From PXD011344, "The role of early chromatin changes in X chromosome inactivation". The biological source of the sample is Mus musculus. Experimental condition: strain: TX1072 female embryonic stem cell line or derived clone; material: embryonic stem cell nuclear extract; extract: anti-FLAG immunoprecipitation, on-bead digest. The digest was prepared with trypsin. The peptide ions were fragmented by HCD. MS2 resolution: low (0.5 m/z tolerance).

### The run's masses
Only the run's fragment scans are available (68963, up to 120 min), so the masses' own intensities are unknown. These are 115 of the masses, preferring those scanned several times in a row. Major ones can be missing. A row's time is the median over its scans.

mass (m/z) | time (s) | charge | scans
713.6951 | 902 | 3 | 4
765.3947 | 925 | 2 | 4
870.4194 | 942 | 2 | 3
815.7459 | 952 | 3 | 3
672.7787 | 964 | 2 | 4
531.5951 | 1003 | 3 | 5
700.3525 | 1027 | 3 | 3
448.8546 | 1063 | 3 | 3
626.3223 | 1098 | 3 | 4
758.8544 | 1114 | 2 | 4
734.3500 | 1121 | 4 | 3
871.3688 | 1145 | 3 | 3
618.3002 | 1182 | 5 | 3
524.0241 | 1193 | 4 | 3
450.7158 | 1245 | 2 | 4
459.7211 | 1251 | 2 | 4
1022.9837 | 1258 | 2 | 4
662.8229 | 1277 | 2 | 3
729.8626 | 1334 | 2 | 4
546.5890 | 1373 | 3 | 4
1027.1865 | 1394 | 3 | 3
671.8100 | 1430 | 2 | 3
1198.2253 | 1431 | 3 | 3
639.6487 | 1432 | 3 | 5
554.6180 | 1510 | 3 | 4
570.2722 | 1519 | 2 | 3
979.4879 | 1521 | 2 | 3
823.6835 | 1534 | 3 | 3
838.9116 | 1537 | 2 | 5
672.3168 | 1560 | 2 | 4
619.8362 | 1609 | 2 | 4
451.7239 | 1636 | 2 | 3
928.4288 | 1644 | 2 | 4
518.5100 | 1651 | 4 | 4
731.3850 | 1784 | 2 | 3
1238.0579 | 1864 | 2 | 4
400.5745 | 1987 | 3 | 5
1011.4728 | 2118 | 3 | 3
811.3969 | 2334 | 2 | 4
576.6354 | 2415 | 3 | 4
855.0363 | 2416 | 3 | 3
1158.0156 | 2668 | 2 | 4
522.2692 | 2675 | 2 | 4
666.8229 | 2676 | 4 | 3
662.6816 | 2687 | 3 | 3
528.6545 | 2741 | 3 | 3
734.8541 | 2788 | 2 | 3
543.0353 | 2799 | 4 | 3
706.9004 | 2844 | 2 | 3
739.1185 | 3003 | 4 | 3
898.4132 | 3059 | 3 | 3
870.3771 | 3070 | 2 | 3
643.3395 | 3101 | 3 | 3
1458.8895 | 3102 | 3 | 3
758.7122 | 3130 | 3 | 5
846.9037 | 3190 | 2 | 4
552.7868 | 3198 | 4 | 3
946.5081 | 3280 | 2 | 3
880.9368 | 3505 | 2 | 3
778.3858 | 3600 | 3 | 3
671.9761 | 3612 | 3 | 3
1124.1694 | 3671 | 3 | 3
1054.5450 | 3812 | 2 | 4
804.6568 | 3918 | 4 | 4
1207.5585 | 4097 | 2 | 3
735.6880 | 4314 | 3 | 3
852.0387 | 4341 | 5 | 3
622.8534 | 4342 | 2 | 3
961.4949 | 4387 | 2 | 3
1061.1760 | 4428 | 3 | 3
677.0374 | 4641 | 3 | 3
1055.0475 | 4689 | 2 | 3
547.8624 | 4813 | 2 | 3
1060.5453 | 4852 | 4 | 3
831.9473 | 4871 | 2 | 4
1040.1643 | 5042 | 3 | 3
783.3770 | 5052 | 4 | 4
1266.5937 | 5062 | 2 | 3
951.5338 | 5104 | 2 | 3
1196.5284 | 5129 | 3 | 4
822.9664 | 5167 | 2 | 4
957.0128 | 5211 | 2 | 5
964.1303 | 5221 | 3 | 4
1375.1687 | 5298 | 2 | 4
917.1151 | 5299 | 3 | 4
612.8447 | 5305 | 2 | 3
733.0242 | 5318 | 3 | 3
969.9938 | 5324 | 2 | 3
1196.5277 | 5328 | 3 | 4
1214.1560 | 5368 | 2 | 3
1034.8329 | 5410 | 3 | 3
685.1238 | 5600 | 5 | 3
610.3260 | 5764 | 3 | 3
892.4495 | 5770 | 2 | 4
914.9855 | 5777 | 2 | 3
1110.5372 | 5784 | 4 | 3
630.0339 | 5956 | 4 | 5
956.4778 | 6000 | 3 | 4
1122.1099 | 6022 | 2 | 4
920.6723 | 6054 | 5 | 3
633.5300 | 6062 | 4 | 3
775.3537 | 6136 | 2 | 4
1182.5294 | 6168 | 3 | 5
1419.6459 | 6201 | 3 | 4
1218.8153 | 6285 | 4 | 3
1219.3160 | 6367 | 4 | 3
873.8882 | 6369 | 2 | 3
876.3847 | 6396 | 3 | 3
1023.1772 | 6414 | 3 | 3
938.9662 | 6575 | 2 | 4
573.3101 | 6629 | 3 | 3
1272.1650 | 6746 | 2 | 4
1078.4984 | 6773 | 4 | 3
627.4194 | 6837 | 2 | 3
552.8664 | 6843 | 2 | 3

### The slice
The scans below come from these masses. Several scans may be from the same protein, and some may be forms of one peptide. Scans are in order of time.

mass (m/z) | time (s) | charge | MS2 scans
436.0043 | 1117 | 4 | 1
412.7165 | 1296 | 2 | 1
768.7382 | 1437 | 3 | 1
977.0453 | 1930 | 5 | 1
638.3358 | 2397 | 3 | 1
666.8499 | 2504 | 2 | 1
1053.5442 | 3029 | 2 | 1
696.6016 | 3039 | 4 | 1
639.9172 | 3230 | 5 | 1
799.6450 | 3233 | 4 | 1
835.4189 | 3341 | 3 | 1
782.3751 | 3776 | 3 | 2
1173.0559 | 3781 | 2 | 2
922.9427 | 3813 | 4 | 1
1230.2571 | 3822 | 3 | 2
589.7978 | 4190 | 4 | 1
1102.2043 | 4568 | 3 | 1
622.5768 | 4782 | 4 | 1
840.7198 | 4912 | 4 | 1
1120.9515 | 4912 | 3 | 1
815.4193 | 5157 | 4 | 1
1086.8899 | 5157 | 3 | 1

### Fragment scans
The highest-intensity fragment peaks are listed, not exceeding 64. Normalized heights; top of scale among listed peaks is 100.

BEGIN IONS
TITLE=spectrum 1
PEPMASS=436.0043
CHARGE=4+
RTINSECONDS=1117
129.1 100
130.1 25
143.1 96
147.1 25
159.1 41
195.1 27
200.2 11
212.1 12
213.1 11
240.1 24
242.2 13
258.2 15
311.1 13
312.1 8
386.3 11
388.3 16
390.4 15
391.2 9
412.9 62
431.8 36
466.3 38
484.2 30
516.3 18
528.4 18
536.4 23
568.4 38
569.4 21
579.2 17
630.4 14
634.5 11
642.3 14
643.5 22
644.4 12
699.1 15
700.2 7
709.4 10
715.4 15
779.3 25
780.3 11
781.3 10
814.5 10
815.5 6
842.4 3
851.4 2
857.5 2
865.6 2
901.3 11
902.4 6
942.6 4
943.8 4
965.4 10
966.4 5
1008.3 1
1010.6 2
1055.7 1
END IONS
Rank 1: QQAQETLKNALKLQK (confidence 99%)
From: Alkaline phosphatase, tissue-nonspecific isozyme (Alpl, P09242)
Explained peaks: y1-H2O or b2(2+) 129.1; y1 147.1; b2-NH3 240.1; y2-NH3 258.2; b3-NH3 311.1; y10(3+) 386.3; y3 388.3; p-H2O(4+) 431.8; y4 516.3; y9(2+) 528.4; y10(2+) 579.2; y11-H2O(2+) 634.5; y11(2+) 643.5; y7 814.5; y7 isotope 815.5; y8 942.6; y9 1055.7

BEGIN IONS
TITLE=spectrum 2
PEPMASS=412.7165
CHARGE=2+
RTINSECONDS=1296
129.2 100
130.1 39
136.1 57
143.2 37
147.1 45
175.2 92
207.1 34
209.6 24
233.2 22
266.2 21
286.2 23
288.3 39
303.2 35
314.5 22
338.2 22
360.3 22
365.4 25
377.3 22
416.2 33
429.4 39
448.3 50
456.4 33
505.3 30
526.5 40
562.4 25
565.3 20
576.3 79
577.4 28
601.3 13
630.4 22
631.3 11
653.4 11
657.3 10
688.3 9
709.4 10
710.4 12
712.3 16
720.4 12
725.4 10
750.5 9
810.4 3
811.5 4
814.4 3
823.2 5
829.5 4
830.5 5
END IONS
Rank 1: VYNATTR (confidence 98%)
From: Dynein assembly factor with WD repeat domains 1 (Daw1, D3Z7A5)
Explained peaks: immonium Y 136.1; y1 175.2; b3-NH3 or y3-NH3 360.3; y3 or b3 377.3; y4 448.3; y5 562.4; y6 725.4

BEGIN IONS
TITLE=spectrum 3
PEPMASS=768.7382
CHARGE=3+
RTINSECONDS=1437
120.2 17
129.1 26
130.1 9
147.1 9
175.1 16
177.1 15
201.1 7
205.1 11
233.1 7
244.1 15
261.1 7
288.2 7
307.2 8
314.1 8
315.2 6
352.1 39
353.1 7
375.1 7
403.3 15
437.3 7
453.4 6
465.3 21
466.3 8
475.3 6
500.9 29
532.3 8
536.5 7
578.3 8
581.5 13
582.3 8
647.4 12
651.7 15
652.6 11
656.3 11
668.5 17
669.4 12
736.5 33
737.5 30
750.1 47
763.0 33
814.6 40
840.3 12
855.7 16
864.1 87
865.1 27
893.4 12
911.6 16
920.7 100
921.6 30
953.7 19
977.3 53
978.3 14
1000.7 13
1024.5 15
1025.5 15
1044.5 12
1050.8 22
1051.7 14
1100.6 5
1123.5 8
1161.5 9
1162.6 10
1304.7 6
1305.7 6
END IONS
Rank 1: GFFLLVEGGRIDHGHHEGKAK (confidence 99%)
From: Alkaline phosphatase, tissue-nonspecific isozyme (Alpl, P09242)
Explained peaks: immonium F 120.2; y1-H2O 129.1; y1 147.1; a2 177.1; y2-NH3 201.1; b2 205.1; b4(2+) 233.1; b3 352.1; b3 isotope 353.1; y4 403.3; a4 437.3; b4 465.3; b4 isotope 466.3; y5 532.3; b5 578.3; y14(2+) or b14(2+) 750.1; p-H2O(3+) 763.0; y15(2+) 814.6; y16(2+) 864.1; y17-H2O(2+) 911.6; y17(2+) 920.7; y18(2+) 977.3; y9 1000.7; b19(2+) 1044.5; y19(2+) 1050.8; b12 1304.7; b12 isotope 1305.7

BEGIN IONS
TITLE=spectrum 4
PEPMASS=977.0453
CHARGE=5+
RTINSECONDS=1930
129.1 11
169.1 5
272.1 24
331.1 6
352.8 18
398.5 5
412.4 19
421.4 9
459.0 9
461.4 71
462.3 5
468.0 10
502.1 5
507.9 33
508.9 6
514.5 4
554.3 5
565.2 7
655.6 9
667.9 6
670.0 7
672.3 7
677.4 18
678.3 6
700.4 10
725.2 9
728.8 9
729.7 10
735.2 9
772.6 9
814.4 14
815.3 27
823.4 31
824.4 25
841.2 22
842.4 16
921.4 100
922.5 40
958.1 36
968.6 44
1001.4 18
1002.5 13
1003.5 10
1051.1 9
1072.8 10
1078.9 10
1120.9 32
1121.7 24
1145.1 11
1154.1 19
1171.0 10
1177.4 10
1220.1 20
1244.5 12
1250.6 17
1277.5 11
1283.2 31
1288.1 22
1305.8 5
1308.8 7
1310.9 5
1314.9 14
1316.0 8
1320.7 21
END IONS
Rank 1: no reliable match

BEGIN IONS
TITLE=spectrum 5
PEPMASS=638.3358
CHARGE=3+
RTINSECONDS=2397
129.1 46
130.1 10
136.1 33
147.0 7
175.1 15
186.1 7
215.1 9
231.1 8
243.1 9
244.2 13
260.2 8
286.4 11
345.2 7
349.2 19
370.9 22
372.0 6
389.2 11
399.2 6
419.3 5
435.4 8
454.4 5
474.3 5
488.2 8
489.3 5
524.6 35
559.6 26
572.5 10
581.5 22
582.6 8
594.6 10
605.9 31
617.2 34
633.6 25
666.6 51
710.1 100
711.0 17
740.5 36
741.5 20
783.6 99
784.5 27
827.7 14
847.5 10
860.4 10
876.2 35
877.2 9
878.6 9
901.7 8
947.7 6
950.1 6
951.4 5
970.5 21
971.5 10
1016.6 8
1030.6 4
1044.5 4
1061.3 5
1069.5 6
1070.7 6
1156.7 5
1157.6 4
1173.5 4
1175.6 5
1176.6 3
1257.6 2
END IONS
Rank 1: MKELGPTSVTEPAHFLR (confidence 99%)
From: Enkurin domain-containing protein 1 (Enkd1, Q7TSV9)
Explained peaks: y1 175.1; b2 260.2; y6(2+) 370.9; b3 389.2; y3 or y7(2+) 435.4; a4 474.3; y4 572.5; y6 740.5; y6 isotope 741.5; y15(2+) 827.7; y8 970.5; y8 isotope 971.5; b10 1044.5; y9 1069.5; y10 1156.7; y10 isotope 1157.6; b11 1173.5; y11 1257.6

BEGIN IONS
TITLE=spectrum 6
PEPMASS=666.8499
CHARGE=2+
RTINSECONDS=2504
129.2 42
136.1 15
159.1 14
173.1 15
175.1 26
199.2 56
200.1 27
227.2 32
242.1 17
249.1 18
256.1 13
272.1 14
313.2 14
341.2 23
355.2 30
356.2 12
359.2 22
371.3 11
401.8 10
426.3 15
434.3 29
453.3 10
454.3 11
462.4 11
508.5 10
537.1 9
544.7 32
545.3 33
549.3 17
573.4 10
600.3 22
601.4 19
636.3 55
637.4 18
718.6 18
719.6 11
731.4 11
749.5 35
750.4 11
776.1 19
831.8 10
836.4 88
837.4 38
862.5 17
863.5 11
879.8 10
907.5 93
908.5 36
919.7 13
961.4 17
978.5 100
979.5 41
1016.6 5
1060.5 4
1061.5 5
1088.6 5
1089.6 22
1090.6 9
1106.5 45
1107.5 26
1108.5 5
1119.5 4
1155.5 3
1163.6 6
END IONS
Rank 1: LLQAASLSDMQR (confidence 99%)
From: Rho guanine nucleotide exchange factor 15 (Arhgef15, Q5FWH6)
Explained peaks: y1 175.1; a2 199.2; b2 227.2; b3 355.2; b4 426.3; y3 434.3; y8(2+) 454.3; y4 549.3; y5 636.3; y5 isotope 637.4; y6-H2O 731.4; y6 749.5; y6 isotope 750.4; y7 836.4; y7 isotope 837.4; y8 907.5; y8 isotope 908.5; y9-NH3 961.4; y9 978.5; y9 isotope 979.5; y10-H2O 1088.6; y10 1106.5; y10 isotope 1107.5

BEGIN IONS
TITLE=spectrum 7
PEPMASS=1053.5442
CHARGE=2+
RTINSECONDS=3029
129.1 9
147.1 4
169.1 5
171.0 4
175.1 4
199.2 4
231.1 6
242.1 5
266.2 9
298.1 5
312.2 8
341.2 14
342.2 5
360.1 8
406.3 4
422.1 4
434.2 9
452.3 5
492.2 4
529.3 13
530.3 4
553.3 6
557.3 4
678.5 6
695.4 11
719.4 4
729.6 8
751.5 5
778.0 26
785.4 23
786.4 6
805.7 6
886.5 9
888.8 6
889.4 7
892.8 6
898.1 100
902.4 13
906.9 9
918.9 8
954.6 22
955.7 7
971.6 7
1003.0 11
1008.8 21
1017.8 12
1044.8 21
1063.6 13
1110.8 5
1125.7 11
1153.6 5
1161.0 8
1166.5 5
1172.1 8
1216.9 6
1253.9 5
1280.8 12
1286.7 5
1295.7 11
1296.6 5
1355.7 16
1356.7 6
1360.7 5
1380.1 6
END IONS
Rank 1: TPLPSGPTPLQDGSASAPGTVR (confidence 90%)
From: Rho guanine nucleotide exchange factor 15 (Arhgef15, Q5FWH6)
Explained peaks: a2 171.0; y1 175.1; b2 199.2; b3 312.2; y5 529.3; y5 isotope 530.3; b6 553.3; y14(2+) 678.5; b8 751.5; y19(2+) 898.1; y10 902.4; y20(2+) 954.6; y21(2+) 1003.0; p-H2O(2+) 1044.8; y14 1355.7; y14 isotope 1356.7

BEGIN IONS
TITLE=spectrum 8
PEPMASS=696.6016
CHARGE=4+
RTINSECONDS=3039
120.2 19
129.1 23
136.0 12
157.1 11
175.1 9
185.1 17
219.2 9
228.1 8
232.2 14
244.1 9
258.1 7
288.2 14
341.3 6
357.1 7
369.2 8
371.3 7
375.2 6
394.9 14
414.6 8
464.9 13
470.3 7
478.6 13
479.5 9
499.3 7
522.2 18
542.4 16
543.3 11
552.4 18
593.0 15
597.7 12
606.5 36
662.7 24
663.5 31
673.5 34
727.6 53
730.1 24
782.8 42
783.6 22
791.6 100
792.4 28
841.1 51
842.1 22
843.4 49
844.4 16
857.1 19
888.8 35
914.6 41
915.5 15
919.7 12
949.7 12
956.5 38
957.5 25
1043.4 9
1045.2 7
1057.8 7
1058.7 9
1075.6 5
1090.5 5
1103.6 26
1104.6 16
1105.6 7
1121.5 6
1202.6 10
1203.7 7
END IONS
Rank 1: SENRGELGIFVQEIQEGSVAHRDGR (confidence 99%)
From: Multiple PDZ domain protein (Mpdz, Q8VBX6)
Explained peaks: immonium F 120.2; y1-H2O 157.1; y1 175.1; y2 232.2; b4(2+) 244.1; b4-NH3 470.3; y10(2+) 542.4; b10(2+) 552.4; y11(2+) 606.5; y12(2+) 662.7; b6 673.5; y13(2+) 727.6; y14(2+) 791.6; y15(2+) 841.1; b8 843.4; b8 isotope 844.4; y16(2+) 914.6; b9 956.5; b9 isotope 957.5; a10 1075.6; b10 1103.6; b10 isotope 1104.6; b11 1202.6; b11 isotope 1203.7

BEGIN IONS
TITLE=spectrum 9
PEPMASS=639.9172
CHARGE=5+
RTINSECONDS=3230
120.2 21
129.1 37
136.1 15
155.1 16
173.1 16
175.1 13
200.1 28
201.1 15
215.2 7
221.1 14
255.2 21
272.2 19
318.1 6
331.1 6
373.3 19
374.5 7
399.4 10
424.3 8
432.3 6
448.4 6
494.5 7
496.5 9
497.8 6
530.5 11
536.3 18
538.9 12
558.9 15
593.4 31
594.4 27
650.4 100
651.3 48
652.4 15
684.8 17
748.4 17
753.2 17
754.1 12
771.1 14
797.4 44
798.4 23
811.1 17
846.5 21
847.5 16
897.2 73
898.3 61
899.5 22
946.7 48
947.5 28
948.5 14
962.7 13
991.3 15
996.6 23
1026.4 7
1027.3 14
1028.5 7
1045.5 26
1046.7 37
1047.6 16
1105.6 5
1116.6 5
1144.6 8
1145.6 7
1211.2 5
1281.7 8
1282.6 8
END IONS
Rank 1: AGAMTSQKDTLTVVTADHSHVFTFGGYTPR (confidence 99%)
From: Alkaline phosphatase, tissue-nonspecific isozyme (Alpl, P09242)
Explained peaks: immonium F 120.2; b2 129.1; immonium Y 136.1; y1 175.1; b3 200.1; y2-NH3 255.2; y2 272.2; b4 331.1; y3 373.3; y7(2+) 399.4; b5 432.3; b10(2+) 496.5; y4 536.3; y5 593.4; y6 650.4; y6 isotope 651.3; b20(3+) or y12(2+) 684.8; b15(2+) or y13(2+) 753.2; y7 797.4; y7 isotope 798.4; y14(2+) 811.1; y15(2+) 846.5; y16(2+) 897.2; y17(2+) 946.7; b20(2+) 1026.4; y9 1045.5; y19(2+) 1046.7; y10 1144.6; y10 isotope 1145.6; y22(2+) 1211.2; y11 1281.7; y11 isotope 1282.6

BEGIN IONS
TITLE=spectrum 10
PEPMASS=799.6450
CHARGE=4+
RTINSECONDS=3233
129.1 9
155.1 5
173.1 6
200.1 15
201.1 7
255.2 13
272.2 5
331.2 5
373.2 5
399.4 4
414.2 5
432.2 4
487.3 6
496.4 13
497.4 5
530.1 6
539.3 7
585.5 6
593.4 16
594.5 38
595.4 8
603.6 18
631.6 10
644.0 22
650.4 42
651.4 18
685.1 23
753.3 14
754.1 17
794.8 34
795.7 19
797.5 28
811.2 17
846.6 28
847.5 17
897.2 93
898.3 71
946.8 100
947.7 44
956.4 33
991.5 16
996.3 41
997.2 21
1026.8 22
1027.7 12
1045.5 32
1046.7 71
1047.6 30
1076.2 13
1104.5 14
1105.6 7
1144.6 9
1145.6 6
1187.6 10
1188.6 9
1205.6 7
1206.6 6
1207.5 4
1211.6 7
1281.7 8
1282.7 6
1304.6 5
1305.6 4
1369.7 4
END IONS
The same neutral mass as scan 9, at another charge and at about the same time. Shared peaks include that scan's y10, y11, y14(2+), y15(2+), y16(2+), y17(2+), y19(2+) and y22(2+).
Rank 1: AGAMTSQKDTLTVVTADHSHVFTFGGYTPR (confidence 99%)
From: Alkaline phosphatase, tissue-nonspecific isozyme (Alpl, P09242)
Explained peaks: b2 129.1; b3 200.1; y2-NH3 255.2; y2 272.2; b4 331.2; y3 373.2; y7(2+) 399.4; b5-H2O 414.2; b5 432.2; b10(2+) 496.4; y5 593.4; b12(2+) 603.6; y17(3+) 631.6; y6 650.4; y6 isotope 651.4; y12(2+) or b20(3+) 685.1; b15(2+) or y13(2+) 753.3; y7 797.5; y14(2+) 811.2; y15(2+) 846.6; y16(2+) 897.2; y17(2+) 946.8; b10 991.5; y18(2+) 996.3; b20(2+) 1026.8; y9 1045.5; y19(2+) 1046.7; b21(2+) 1076.2; b11 1104.5; b11 isotope 1105.6; y10 1144.6; y10 isotope 1145.6; b12-H2O 1187.6; b12 1205.6; b12 isotope 1206.6; y22(2+) 1211.6; y11 1281.7; y11 isotope 1282.7; b13 1304.6; b13 isotope 1305.6

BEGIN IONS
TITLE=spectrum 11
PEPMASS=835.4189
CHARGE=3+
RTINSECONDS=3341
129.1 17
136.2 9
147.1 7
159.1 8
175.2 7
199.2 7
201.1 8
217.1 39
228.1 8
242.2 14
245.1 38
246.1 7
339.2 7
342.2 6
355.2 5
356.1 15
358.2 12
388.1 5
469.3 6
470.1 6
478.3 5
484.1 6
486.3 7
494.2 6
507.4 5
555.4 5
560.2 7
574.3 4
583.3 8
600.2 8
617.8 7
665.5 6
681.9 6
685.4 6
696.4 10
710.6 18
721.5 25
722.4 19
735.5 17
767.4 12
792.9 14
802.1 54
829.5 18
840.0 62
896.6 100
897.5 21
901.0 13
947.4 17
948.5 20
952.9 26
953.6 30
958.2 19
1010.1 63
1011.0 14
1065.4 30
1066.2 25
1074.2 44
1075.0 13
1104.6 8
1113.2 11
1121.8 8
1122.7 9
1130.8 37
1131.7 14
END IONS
Rank 1: MLLQNILSQTEEGSSRQENAQK (confidence 99%)
From: Rho guanine nucleotide exchange factor 15 (Arhgef15, Q5FWH6)
Explained peaks: y1-H2O 129.1; y1 147.1; a2 217.1; b2 245.1; b3 358.2; b4-NH3 469.3; b4 486.3; b5-NH3 583.3; b5 600.2; y12(2+) 681.9; a6 685.4; b6-NH3 696.4; p-H2O(3+) 829.5; y15(2+) 840.0; y16(2+) 896.6; y17(2+) 952.9; y18(2+) 1010.1; y19(2+) 1074.2; y10 1104.6; y20-H2O(2+) 1121.8; y20(2+) 1130.8

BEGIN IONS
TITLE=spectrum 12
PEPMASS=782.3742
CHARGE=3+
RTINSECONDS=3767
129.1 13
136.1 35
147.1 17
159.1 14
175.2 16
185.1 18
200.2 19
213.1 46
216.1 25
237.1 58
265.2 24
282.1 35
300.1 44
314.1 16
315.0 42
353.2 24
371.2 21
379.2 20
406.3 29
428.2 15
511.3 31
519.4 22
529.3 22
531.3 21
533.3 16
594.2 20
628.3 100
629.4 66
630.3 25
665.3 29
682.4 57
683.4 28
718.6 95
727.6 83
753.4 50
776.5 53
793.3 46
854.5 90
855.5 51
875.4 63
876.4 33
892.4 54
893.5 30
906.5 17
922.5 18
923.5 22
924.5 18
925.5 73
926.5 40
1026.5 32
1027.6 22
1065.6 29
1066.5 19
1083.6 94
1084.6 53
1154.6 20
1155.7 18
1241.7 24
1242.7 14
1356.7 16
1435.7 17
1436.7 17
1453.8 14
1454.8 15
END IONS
Rank 1: TYNTNAQVPDSAGTATAYLCGVK (confidence 99%)
From: Alkaline phosphatase, tissue-nonspecific isozyme (Alpl, P09242)
Explained peaks: y1-H2O 129.1; immonium Y 136.1; y1 147.1; a2 237.1; b2 265.2; b3 379.2; y4 406.3; y5 519.4; y11-H2O(2+) 533.3; b5 594.2; b6 665.3; y6 682.4; y6 isotope 683.4; y15(2+) 727.6; y7 753.4; p-H2O(3+) 776.5; b7 793.3; y8 854.5; y8 isotope 855.5; b8-NH3 875.4; b8 892.4; b8 isotope 893.5; y9 925.5; y9 isotope 926.5; y10 1026.5; y10 isotope 1027.6; y11-H2O 1065.6; y11-H2O isotope 1066.5; y11 1083.6; y11 isotope 1084.6; y12 1154.6; y12 isotope 1155.7; y13 1241.7; y13 isotope 1242.7; y14 1356.7; y15-H2O 1435.7; y15-NH3 1436.7; y15 1453.8; y15 isotope 1454.8

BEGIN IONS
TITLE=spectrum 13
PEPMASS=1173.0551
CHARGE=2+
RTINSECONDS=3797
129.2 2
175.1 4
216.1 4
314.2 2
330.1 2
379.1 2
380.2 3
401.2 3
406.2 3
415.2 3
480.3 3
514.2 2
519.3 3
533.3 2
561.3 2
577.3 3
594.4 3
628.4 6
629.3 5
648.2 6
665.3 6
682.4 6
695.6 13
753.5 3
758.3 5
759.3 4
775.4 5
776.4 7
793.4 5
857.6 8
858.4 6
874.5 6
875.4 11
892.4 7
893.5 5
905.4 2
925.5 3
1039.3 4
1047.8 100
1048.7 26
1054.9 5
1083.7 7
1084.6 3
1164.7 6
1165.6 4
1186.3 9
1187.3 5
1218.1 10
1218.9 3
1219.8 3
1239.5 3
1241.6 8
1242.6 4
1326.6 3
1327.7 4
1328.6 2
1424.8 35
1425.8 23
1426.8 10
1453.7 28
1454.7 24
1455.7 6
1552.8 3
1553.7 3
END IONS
Same neutral mass as scan 12, in a different charge state. Shared peaks include that scan's y4, y5, y6, y7, y9, y11, y13 and y15.
Rank 1: TYNTNAQVPDSAGTATAYLCGVK (confidence 99%)
From: Alkaline phosphatase, tissue-nonspecific isozyme (Alpl, P09242)
Explained peaks: y1-H2O 129.2; b3 379.1; y4 406.2; b4 480.3; y5 519.3; b5-NH3 577.3; b5 594.4; b6-NH3 648.2; y6 682.4; y7 753.5; b7-H2O 775.4; b7-NH3 776.4; b7 793.4; b8-H2O 874.5; b8-NH3 875.4; b8 892.4; y9 925.5; y11 1083.7; y11 isotope 1084.6; y13 1241.6; y13 isotope 1242.6; y15 1453.7; y15 isotope 1454.7; y16 1552.8; y16 isotope 1553.7

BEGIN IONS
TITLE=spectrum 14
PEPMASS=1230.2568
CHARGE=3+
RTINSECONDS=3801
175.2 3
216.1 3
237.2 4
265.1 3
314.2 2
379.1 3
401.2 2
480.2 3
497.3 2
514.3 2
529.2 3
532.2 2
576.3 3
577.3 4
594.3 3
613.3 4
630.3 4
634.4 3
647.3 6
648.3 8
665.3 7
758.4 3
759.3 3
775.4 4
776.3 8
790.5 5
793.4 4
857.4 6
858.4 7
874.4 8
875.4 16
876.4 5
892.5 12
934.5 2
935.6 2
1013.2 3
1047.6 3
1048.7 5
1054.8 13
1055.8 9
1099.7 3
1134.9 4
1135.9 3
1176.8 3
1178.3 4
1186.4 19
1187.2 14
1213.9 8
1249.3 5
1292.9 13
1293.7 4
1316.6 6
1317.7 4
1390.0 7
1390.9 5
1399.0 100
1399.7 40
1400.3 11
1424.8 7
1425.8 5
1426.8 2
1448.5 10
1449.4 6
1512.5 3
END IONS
Rank 1: TYNTNAQVPDSAGTATAYLCGVKANEGTVGVSAATER at M+1 (confidence 60%); TYNTNAQVPDSAGTATAYLCGVKAN[Deamidated]EGTVGVSAATER (confidence 25%)
From: Alkaline phosphatase, tissue-nonspecific isozyme (Alpl, P09242)
Explained peaks (best match): y1 175.2; a2 237.2; b2 265.1; b3 379.1; b4 480.2; y5-H2O 529.2; b5-H2O 576.3; b5-NH3 577.3; b5 594.3; y6 634.4; b6-H2O 647.3; b6-NH3 648.3; b6 665.3; b7-H2O 775.4; b7-NH3 776.3; y8 790.5; b7 793.4; b8-H2O 874.4; b8-NH3 or y18(2+) 875.4; b8 892.5; y11 1047.6; y21(2+) 1048.7; y26(2+) 1249.3; y27(2+) 1292.9; y29(2+) 1399.0; b28(2+) 1399.7; y30(2+) 1448.5; y31(2+) 1512.5

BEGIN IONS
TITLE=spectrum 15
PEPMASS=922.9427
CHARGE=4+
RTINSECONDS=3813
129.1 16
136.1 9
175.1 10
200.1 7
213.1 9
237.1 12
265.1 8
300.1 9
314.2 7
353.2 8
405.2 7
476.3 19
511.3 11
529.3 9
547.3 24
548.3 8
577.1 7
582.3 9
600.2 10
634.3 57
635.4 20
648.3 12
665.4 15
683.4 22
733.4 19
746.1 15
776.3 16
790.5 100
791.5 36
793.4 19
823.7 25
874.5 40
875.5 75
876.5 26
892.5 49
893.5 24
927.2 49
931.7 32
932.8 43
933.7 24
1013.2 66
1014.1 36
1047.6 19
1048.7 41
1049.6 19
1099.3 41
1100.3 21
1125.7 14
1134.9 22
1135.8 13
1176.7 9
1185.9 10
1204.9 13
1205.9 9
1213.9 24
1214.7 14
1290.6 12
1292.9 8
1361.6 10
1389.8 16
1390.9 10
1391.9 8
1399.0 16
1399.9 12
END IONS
Against scan 12, this peptide measures about 1343.64 Da heavier. Recurring here: scan 12's b2, b6, b7 and b8. Shifted by that mass, divided by the ion's charge: scan 12's y15(2+) to 1399.0 (y29(2+) here).
Rank 1: TYNTNAQVPDSAGTATAYLCGVKAN[Deamidated]EGTVGVSAATER (confidence 60%); TYNTNAQVPDSAGTATAYLCGVKANEGTVGVSAATER at M+1 (confidence 15%)
From: Alkaline phosphatase, tissue-nonspecific isozyme (Alpl, P09242), if the peptide is right
Explained peaks (best match): immonium Y 136.1; y1 175.1; a2 237.1; b2 265.1; y3 405.2; y4 476.3; y5-H2O 529.3; y5 547.3; y5 isotope 548.3; y6 634.3; y6 isotope 635.4; b6-NH3 648.3; b6 665.4; y7 733.4; y15(2+) 746.1; b7-NH3 776.3; y8 790.5; y8 isotope 791.5; b7 793.4; b8-H2O 874.5; y18(2+) 875.5; b8 892.5; b8 isotope 893.5; y19(2+) 931.7; b20-H2O(2+) or y20(2+) 1013.2; y11 1047.6; y12 1176.7; y24(2+) 1185.9; y27(2+) 1292.9; y29(2+) 1399.0

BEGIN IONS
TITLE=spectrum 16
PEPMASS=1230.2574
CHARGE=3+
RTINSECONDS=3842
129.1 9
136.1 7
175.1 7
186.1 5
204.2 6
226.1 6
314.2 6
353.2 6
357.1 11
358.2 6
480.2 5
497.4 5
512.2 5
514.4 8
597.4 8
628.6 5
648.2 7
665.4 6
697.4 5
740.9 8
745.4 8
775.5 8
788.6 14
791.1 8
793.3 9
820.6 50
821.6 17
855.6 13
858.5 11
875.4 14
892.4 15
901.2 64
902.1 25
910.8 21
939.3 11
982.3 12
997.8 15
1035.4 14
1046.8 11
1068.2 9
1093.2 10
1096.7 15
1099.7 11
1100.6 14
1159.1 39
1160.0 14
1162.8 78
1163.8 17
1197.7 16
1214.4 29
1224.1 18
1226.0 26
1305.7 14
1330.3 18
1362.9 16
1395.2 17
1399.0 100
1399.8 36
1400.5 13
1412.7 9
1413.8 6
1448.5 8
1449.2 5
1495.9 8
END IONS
Rank 1: TYNTNAQVPDSAGTATAYLCGVKANEGTVGVSAATER[Deamidated] (confidence 30%); TYNTNAQVPDSAGTATAYLCGVKAN[Deamidated]EGTVGVSAATER (confidence 10%)
From: Alkaline phosphatase, tissue-nonspecific isozyme (Alpl, P09242), if the peptide is right
Explained peaks (best match): immonium Y 136.1; b4 480.2; b6-NH3 648.2; b6 665.4; b7-H2O 775.5; b7 793.3; y18(2+) or b8-NH3 875.4; b8 892.4; y28(3+) 901.2; y22(2+) 1099.7; y25(2+) 1214.4; y14 1362.9; y29(2+) 1399.0; b28(2+) 1400.5

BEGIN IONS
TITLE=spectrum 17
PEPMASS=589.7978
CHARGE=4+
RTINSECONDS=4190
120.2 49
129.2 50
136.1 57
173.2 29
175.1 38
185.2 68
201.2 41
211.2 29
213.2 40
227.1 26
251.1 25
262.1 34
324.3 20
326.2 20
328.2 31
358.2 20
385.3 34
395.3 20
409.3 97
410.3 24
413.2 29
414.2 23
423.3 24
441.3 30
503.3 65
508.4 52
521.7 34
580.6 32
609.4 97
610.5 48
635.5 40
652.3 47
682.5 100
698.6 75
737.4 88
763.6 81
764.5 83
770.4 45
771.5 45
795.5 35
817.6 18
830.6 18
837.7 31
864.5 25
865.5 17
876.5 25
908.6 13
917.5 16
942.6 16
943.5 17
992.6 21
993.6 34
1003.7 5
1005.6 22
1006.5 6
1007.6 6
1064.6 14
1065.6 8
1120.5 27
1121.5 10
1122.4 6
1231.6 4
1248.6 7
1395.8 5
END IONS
Rank 1: KKPDITFMFQDEIEDCLRK (confidence 99%)
From: E3 UFM1-protein ligase 1 (Ufl1, Q8CCJ3)
Explained peaks: immonium F 120.2; b2(2+) or y1-H2O 129.2; a3 326.2; b10(3+) 413.2; y8(2+) 503.3; y11(2+) 698.6; y6 or y12(2+) 763.6; b7 830.6; y13(2+) 837.7; y7 876.5; b8-H2O 943.5; y8 1005.6; y8 isotope 1006.5; y9 1120.5; y9 isotope 1121.5; y10-NH3 1231.6; y10 1248.6; y11 1395.8

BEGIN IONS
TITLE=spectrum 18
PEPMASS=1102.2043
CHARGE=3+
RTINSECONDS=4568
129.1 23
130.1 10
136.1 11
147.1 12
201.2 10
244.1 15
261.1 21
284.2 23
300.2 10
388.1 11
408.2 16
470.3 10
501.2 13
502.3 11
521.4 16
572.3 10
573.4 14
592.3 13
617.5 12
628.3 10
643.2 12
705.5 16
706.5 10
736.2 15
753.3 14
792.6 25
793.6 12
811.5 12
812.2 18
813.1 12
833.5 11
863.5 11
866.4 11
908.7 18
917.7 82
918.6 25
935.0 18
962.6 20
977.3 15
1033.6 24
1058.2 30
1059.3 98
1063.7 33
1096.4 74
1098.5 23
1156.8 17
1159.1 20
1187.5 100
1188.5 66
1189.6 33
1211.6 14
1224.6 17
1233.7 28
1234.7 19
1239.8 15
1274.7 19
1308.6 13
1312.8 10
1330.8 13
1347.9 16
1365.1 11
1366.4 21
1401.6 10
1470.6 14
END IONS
Rank 1: none found

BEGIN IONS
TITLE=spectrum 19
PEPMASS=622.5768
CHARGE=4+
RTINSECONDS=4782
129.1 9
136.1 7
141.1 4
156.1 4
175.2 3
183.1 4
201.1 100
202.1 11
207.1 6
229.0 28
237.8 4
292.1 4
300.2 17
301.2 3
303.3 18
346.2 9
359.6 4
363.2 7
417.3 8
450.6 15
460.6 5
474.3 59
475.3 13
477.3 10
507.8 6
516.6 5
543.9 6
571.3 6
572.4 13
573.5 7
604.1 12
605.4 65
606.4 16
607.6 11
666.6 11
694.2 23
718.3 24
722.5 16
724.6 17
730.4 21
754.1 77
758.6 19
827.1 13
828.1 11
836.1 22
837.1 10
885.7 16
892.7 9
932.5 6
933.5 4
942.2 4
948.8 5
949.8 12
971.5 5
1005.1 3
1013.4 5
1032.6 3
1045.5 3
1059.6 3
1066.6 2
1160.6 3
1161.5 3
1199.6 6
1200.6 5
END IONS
Rank 1: DIAYQLMHNIKDIDVIMGGGRK (confidence 99%)
From: Alkaline phosphatase, tissue-nonspecific isozyme (Alpl, P09242)
Explained peaks: y1-H2O 129.1; immonium Y 136.1; a2 201.1; b2 229.0; y5(2+) 237.8; b3 300.2; y2 or y6(2+) 303.3; y4 417.3; y5 474.3; y5 isotope 475.3; b9(2+) 543.9; y6 605.4; y6 isotope 606.4; y7 718.3; y19(3+) 730.4; y20(3+) 754.1; y14(2+) 758.6; y15(2+) or b14-H2O(2+) 827.1; b14(2+) 836.1; b15(2+) 885.7; y16(2+) 892.7; y9 932.5; y9 isotope 933.5; b16(2+) 942.2; y10 1045.5; y11 1160.6; y11 isotope 1161.5; b10 1199.6; b10 isotope 1200.6

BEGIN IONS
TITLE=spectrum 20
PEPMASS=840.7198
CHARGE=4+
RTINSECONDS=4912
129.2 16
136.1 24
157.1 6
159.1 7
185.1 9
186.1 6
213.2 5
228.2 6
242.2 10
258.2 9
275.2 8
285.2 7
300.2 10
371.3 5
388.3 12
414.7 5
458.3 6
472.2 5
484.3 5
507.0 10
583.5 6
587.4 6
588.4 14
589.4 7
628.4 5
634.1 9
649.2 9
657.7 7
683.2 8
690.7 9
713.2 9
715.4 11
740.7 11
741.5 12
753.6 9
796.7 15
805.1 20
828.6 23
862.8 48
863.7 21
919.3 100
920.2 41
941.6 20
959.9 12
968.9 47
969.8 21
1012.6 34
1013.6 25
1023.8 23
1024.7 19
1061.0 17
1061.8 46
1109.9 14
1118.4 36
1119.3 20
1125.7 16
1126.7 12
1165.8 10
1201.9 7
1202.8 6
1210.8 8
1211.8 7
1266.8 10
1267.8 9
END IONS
Rank 1: LKETDQILAINGQVLDQTITHQQAISILQK (confidence 99%)
From: Multiple PDZ domain protein (Mpdz, Q8VBX6)
Explained peaks: b2 242.2; y2-NH3 258.2; y2 275.2; y3 388.3; b7(2+) 414.7; b4 472.2; y4-NH3 484.3; b9(2+) 507.0; y10(2+) 583.5; b5 587.4; y5 588.4; y5 isotope 589.4; y11(2+) 634.1; b12(2+) 649.2; y12(2+) 690.7; b13(2+) 713.2; b6 715.4; y14(2+) 805.1; b7 828.6; y15(2+) 862.8; y16(2+) 919.3; b8 941.6; y17(2+) 968.9; b9 1012.6; b9 isotope 1013.6; y19(2+) 1061.0; y20(2+) 1118.4; b10 1125.7; b10 isotope 1126.7; y10 or y21-H2O(2+) 1165.8; y11 1266.8; y11 isotope 1267.8

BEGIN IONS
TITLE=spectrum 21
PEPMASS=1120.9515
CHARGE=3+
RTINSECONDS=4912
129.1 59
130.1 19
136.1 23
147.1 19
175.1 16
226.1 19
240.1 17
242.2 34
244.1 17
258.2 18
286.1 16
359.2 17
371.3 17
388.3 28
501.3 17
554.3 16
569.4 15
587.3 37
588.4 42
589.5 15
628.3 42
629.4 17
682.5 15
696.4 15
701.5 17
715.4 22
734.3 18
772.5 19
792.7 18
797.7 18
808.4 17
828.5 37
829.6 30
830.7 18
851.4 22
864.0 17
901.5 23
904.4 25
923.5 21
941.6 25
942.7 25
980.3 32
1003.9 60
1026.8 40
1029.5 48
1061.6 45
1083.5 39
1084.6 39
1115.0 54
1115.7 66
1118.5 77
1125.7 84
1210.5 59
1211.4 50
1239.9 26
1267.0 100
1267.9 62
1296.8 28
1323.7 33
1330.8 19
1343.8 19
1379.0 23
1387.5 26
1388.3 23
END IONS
Compared with scan 20, the neutral mass is about 0.98 Da heavier. Recurring here: that scan's b5, b6, b7, b8, b10, y3, y5 and y20(2+).
Rank 1: LKETDQILAINGQVLDQTITHQQ[Deamidated]AISILQK (confidence 85%); LKETDQILAINGQVLDQTITHQ[Deamidated]QAISILQK (confidence 10%)
From: Multiple PDZ domain protein (Mpdz, Q8VBX6)
Explained peaks (best match): y1-H2O 129.1; y1 147.1; b2 242.2; y2-NH3 258.2; b3 371.3; y3 388.3; y4 501.3; b5-H2O 569.4; b5 587.3; y5 588.4; y5 isotope 589.5; y6 701.5; b6 715.4; y7 772.5; b7 828.5; b23(3+) 864.0; y8 901.5; b8-H2O 923.5; b8 941.6; y9 1029.5; y19(2+) 1061.6; y29(3+) 1083.5; p-H2O(3+) 1115.0; y20(2+) 1118.5; b10 1125.7; y22(2+) 1210.5; y23(2+) 1267.0; b12 1296.8; y24(2+) 1323.7; b24(2+) 1330.8; y25-H2O(2+) or b25-NH3(2+) 1379.0; b25(2+) 1387.5

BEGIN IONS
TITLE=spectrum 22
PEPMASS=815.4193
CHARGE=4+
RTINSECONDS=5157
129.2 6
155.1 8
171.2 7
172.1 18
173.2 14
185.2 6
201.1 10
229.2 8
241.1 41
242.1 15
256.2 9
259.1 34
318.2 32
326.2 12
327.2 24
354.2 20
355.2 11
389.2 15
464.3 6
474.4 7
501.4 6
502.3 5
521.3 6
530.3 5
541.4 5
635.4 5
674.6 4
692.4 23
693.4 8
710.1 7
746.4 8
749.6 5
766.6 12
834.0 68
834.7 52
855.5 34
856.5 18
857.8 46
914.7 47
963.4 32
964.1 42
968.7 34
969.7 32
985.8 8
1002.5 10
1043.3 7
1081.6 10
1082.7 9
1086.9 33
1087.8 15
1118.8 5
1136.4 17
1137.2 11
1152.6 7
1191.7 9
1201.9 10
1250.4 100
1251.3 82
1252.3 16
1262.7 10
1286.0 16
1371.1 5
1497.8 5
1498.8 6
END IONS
Rank 1: GNSIFGLAPMVSDTDKKPFTAILYGNGPGYK (confidence 99%)
From: Alkaline phosphatase, tissue-nonspecific isozyme (Alpl, P09242)
Explained peaks: y1-H2O 129.2; b2-NH3 155.1; b2 172.1; b3-H2O 241.1; b3 259.1; y6(2+) 318.2; b4-H2O 354.2; y4 464.3; b5-H2O 501.4; y5 521.3; y10(2+) 541.4; y6 635.4; y7 692.4; y7 isotope 693.4; y14(2+) 749.6; y23(3+) 834.0; y8 855.5; y8 isotope 856.5; y24(3+) 857.8; y27(3+) 963.4; y9 968.7; y18(2+) 985.8; y19(2+) 1043.3; y10 1081.6; y10 isotope 1082.7; y20(2+) 1086.9; y21(2+) 1136.4; y11 1152.6; y22(2+) 1201.9; y23(2+) 1250.4; y24(2+) 1286.0; y26(2+) 1371.1; y14 1497.8; y14 isotope 1498.8

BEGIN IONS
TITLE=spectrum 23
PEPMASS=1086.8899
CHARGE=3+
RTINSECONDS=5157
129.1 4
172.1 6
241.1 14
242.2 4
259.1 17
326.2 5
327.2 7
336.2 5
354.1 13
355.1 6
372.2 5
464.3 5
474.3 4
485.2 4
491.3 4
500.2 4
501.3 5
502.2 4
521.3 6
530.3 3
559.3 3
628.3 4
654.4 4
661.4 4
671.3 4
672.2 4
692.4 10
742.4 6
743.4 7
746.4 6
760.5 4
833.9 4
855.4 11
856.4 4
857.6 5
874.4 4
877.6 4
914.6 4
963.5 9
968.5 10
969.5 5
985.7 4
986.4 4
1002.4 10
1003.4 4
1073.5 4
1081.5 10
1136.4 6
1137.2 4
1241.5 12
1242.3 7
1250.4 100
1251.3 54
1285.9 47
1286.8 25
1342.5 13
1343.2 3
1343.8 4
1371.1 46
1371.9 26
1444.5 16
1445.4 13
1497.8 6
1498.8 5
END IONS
The same neutral mass as scan 22, in a different charge state and at about the same time. Shared peaks include that scan's y10, y14, y18(2+), y21(2+), y23(2+), y24(2+), y26(2+) and y27(3+).
Rank 1: GNSIFGLAPMVSDTDKKPFTAILYGNGPGYK (confidence 99%)
From: Alkaline phosphatase, tissue-nonspecific isozyme (Alpl, P09242)
Explained peaks: y1-H2O 129.1; b2 172.1; b3-H2O 241.1; b3 259.1; b4-H2O 354.1; b4 372.2; y4 464.3; a5 491.3; b5-H2O 501.3; y5 521.3; b6-NH3 559.3; a7 661.4; b7-H2O 671.3; y7 692.4; b8-H2O 742.4; b8-NH3 743.4; b8 760.5; y8 855.4; y8 isotope 856.4; y16(2+) 877.6; y27(3+) 963.5; y9 968.5; y9 isotope 969.5; y18(2+) 985.7; y10 1081.5; y21(2+) 1136.4; y23-H2O(2+) or y23-NH3(2+) 1241.5; y23(2+) 1250.4; y24(2+) 1285.9; y25(2+) 1342.5; y26(2+) 1371.1; y27(2+) 1444.5; y14 1497.8; y14 isotope 1498.8

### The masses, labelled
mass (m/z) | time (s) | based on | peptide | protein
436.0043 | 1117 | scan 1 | QQAQETLKNALKLQK | Alpl
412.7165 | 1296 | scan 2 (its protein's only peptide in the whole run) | VYNATTR | Daw1 (rests on one peptide)
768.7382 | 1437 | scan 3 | GFFLLVEGGRIDHGHHEGKAK | Alpl
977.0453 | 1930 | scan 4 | unknown | -
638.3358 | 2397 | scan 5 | MKELGPTSVTEPAHFLR | Enkd1
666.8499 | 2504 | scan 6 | LLQAASLSDMQR | Arhgef15
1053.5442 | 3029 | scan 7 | TPLPSGPTPLQDGSASAPGTVR | Arhgef15
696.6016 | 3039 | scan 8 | SENRGELGIFVQEIQEGSVAHRDGR | Mpdz
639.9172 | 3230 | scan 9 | AGAMTSQKDTLTVVTADHSHVFTFGGYTPR | Alpl
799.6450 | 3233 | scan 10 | AGAMTSQKDTLTVVTADHSHVFTFGGYTPR | Alpl
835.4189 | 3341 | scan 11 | MLLQNILSQTEEGSSRQENAQK | Arhgef15
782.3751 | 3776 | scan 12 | TYNTNAQVPDSAGTATAYLCGVK | Alpl
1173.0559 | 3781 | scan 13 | TYNTNAQVPDSAGTATAYLCGVK | Alpl
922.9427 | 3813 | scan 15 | TYNTNAQVPDSAGTATAYLCGVKAN[Deamidated]EGTVGVSAATER (uncertain) | Alpl, if the peptide is right
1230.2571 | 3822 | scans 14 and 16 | TYNTNAQVPDSAGTATAYLCGVKANEGTVGVSAATER at M+1 (uncertain) | Alpl
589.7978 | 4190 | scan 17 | KKPDITFMFQDEIEDCLRK | Ufl1
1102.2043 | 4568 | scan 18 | unknown | -
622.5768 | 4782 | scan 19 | DIAYQLMHNIKDIDVIMGGGRK | Alpl
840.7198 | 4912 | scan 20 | LKETDQILAINGQVLDQTITHQQAISILQK | Mpdz
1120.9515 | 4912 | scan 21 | LKETDQILAINGQVLDQTITHQQ[Deamidated]AISILQK (site uncertain) | Mpdz
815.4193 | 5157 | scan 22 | GNSIFGLAPMVSDTDKKPFTAILYGNGPGYK | Alpl
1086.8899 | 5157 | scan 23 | GNSIFGLAPMVSDTDKKPFTAILYGNGPGYK | Alpl

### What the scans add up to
- Scans 1, 3, 9, 10, 12, 13, 14, 19, 22 and 23: 7 peptides of Alkaline phosphatase, tissue-nonspecific isozyme (Alpl, P09242). These scans cover residues 31-45, 100-136, 203-224, 326-346 and 362-422 of its 524 residues. Scans 15 and 16 may belong here too.
- Scans 6, 7 and 11: 3 peptides of Rho guanine nucleotide exchange factor 15 (Arhgef15, Q5FWH6). These scans cover residues 129-150, 573-594 and 731-742 of its 849 residues.
- Scans 8, 20 and 21: 2 peptides of Multiple PDZ domain protein (Mpdz, Q8VBX6). These scans cover residues 158-212 of its 2055 residues.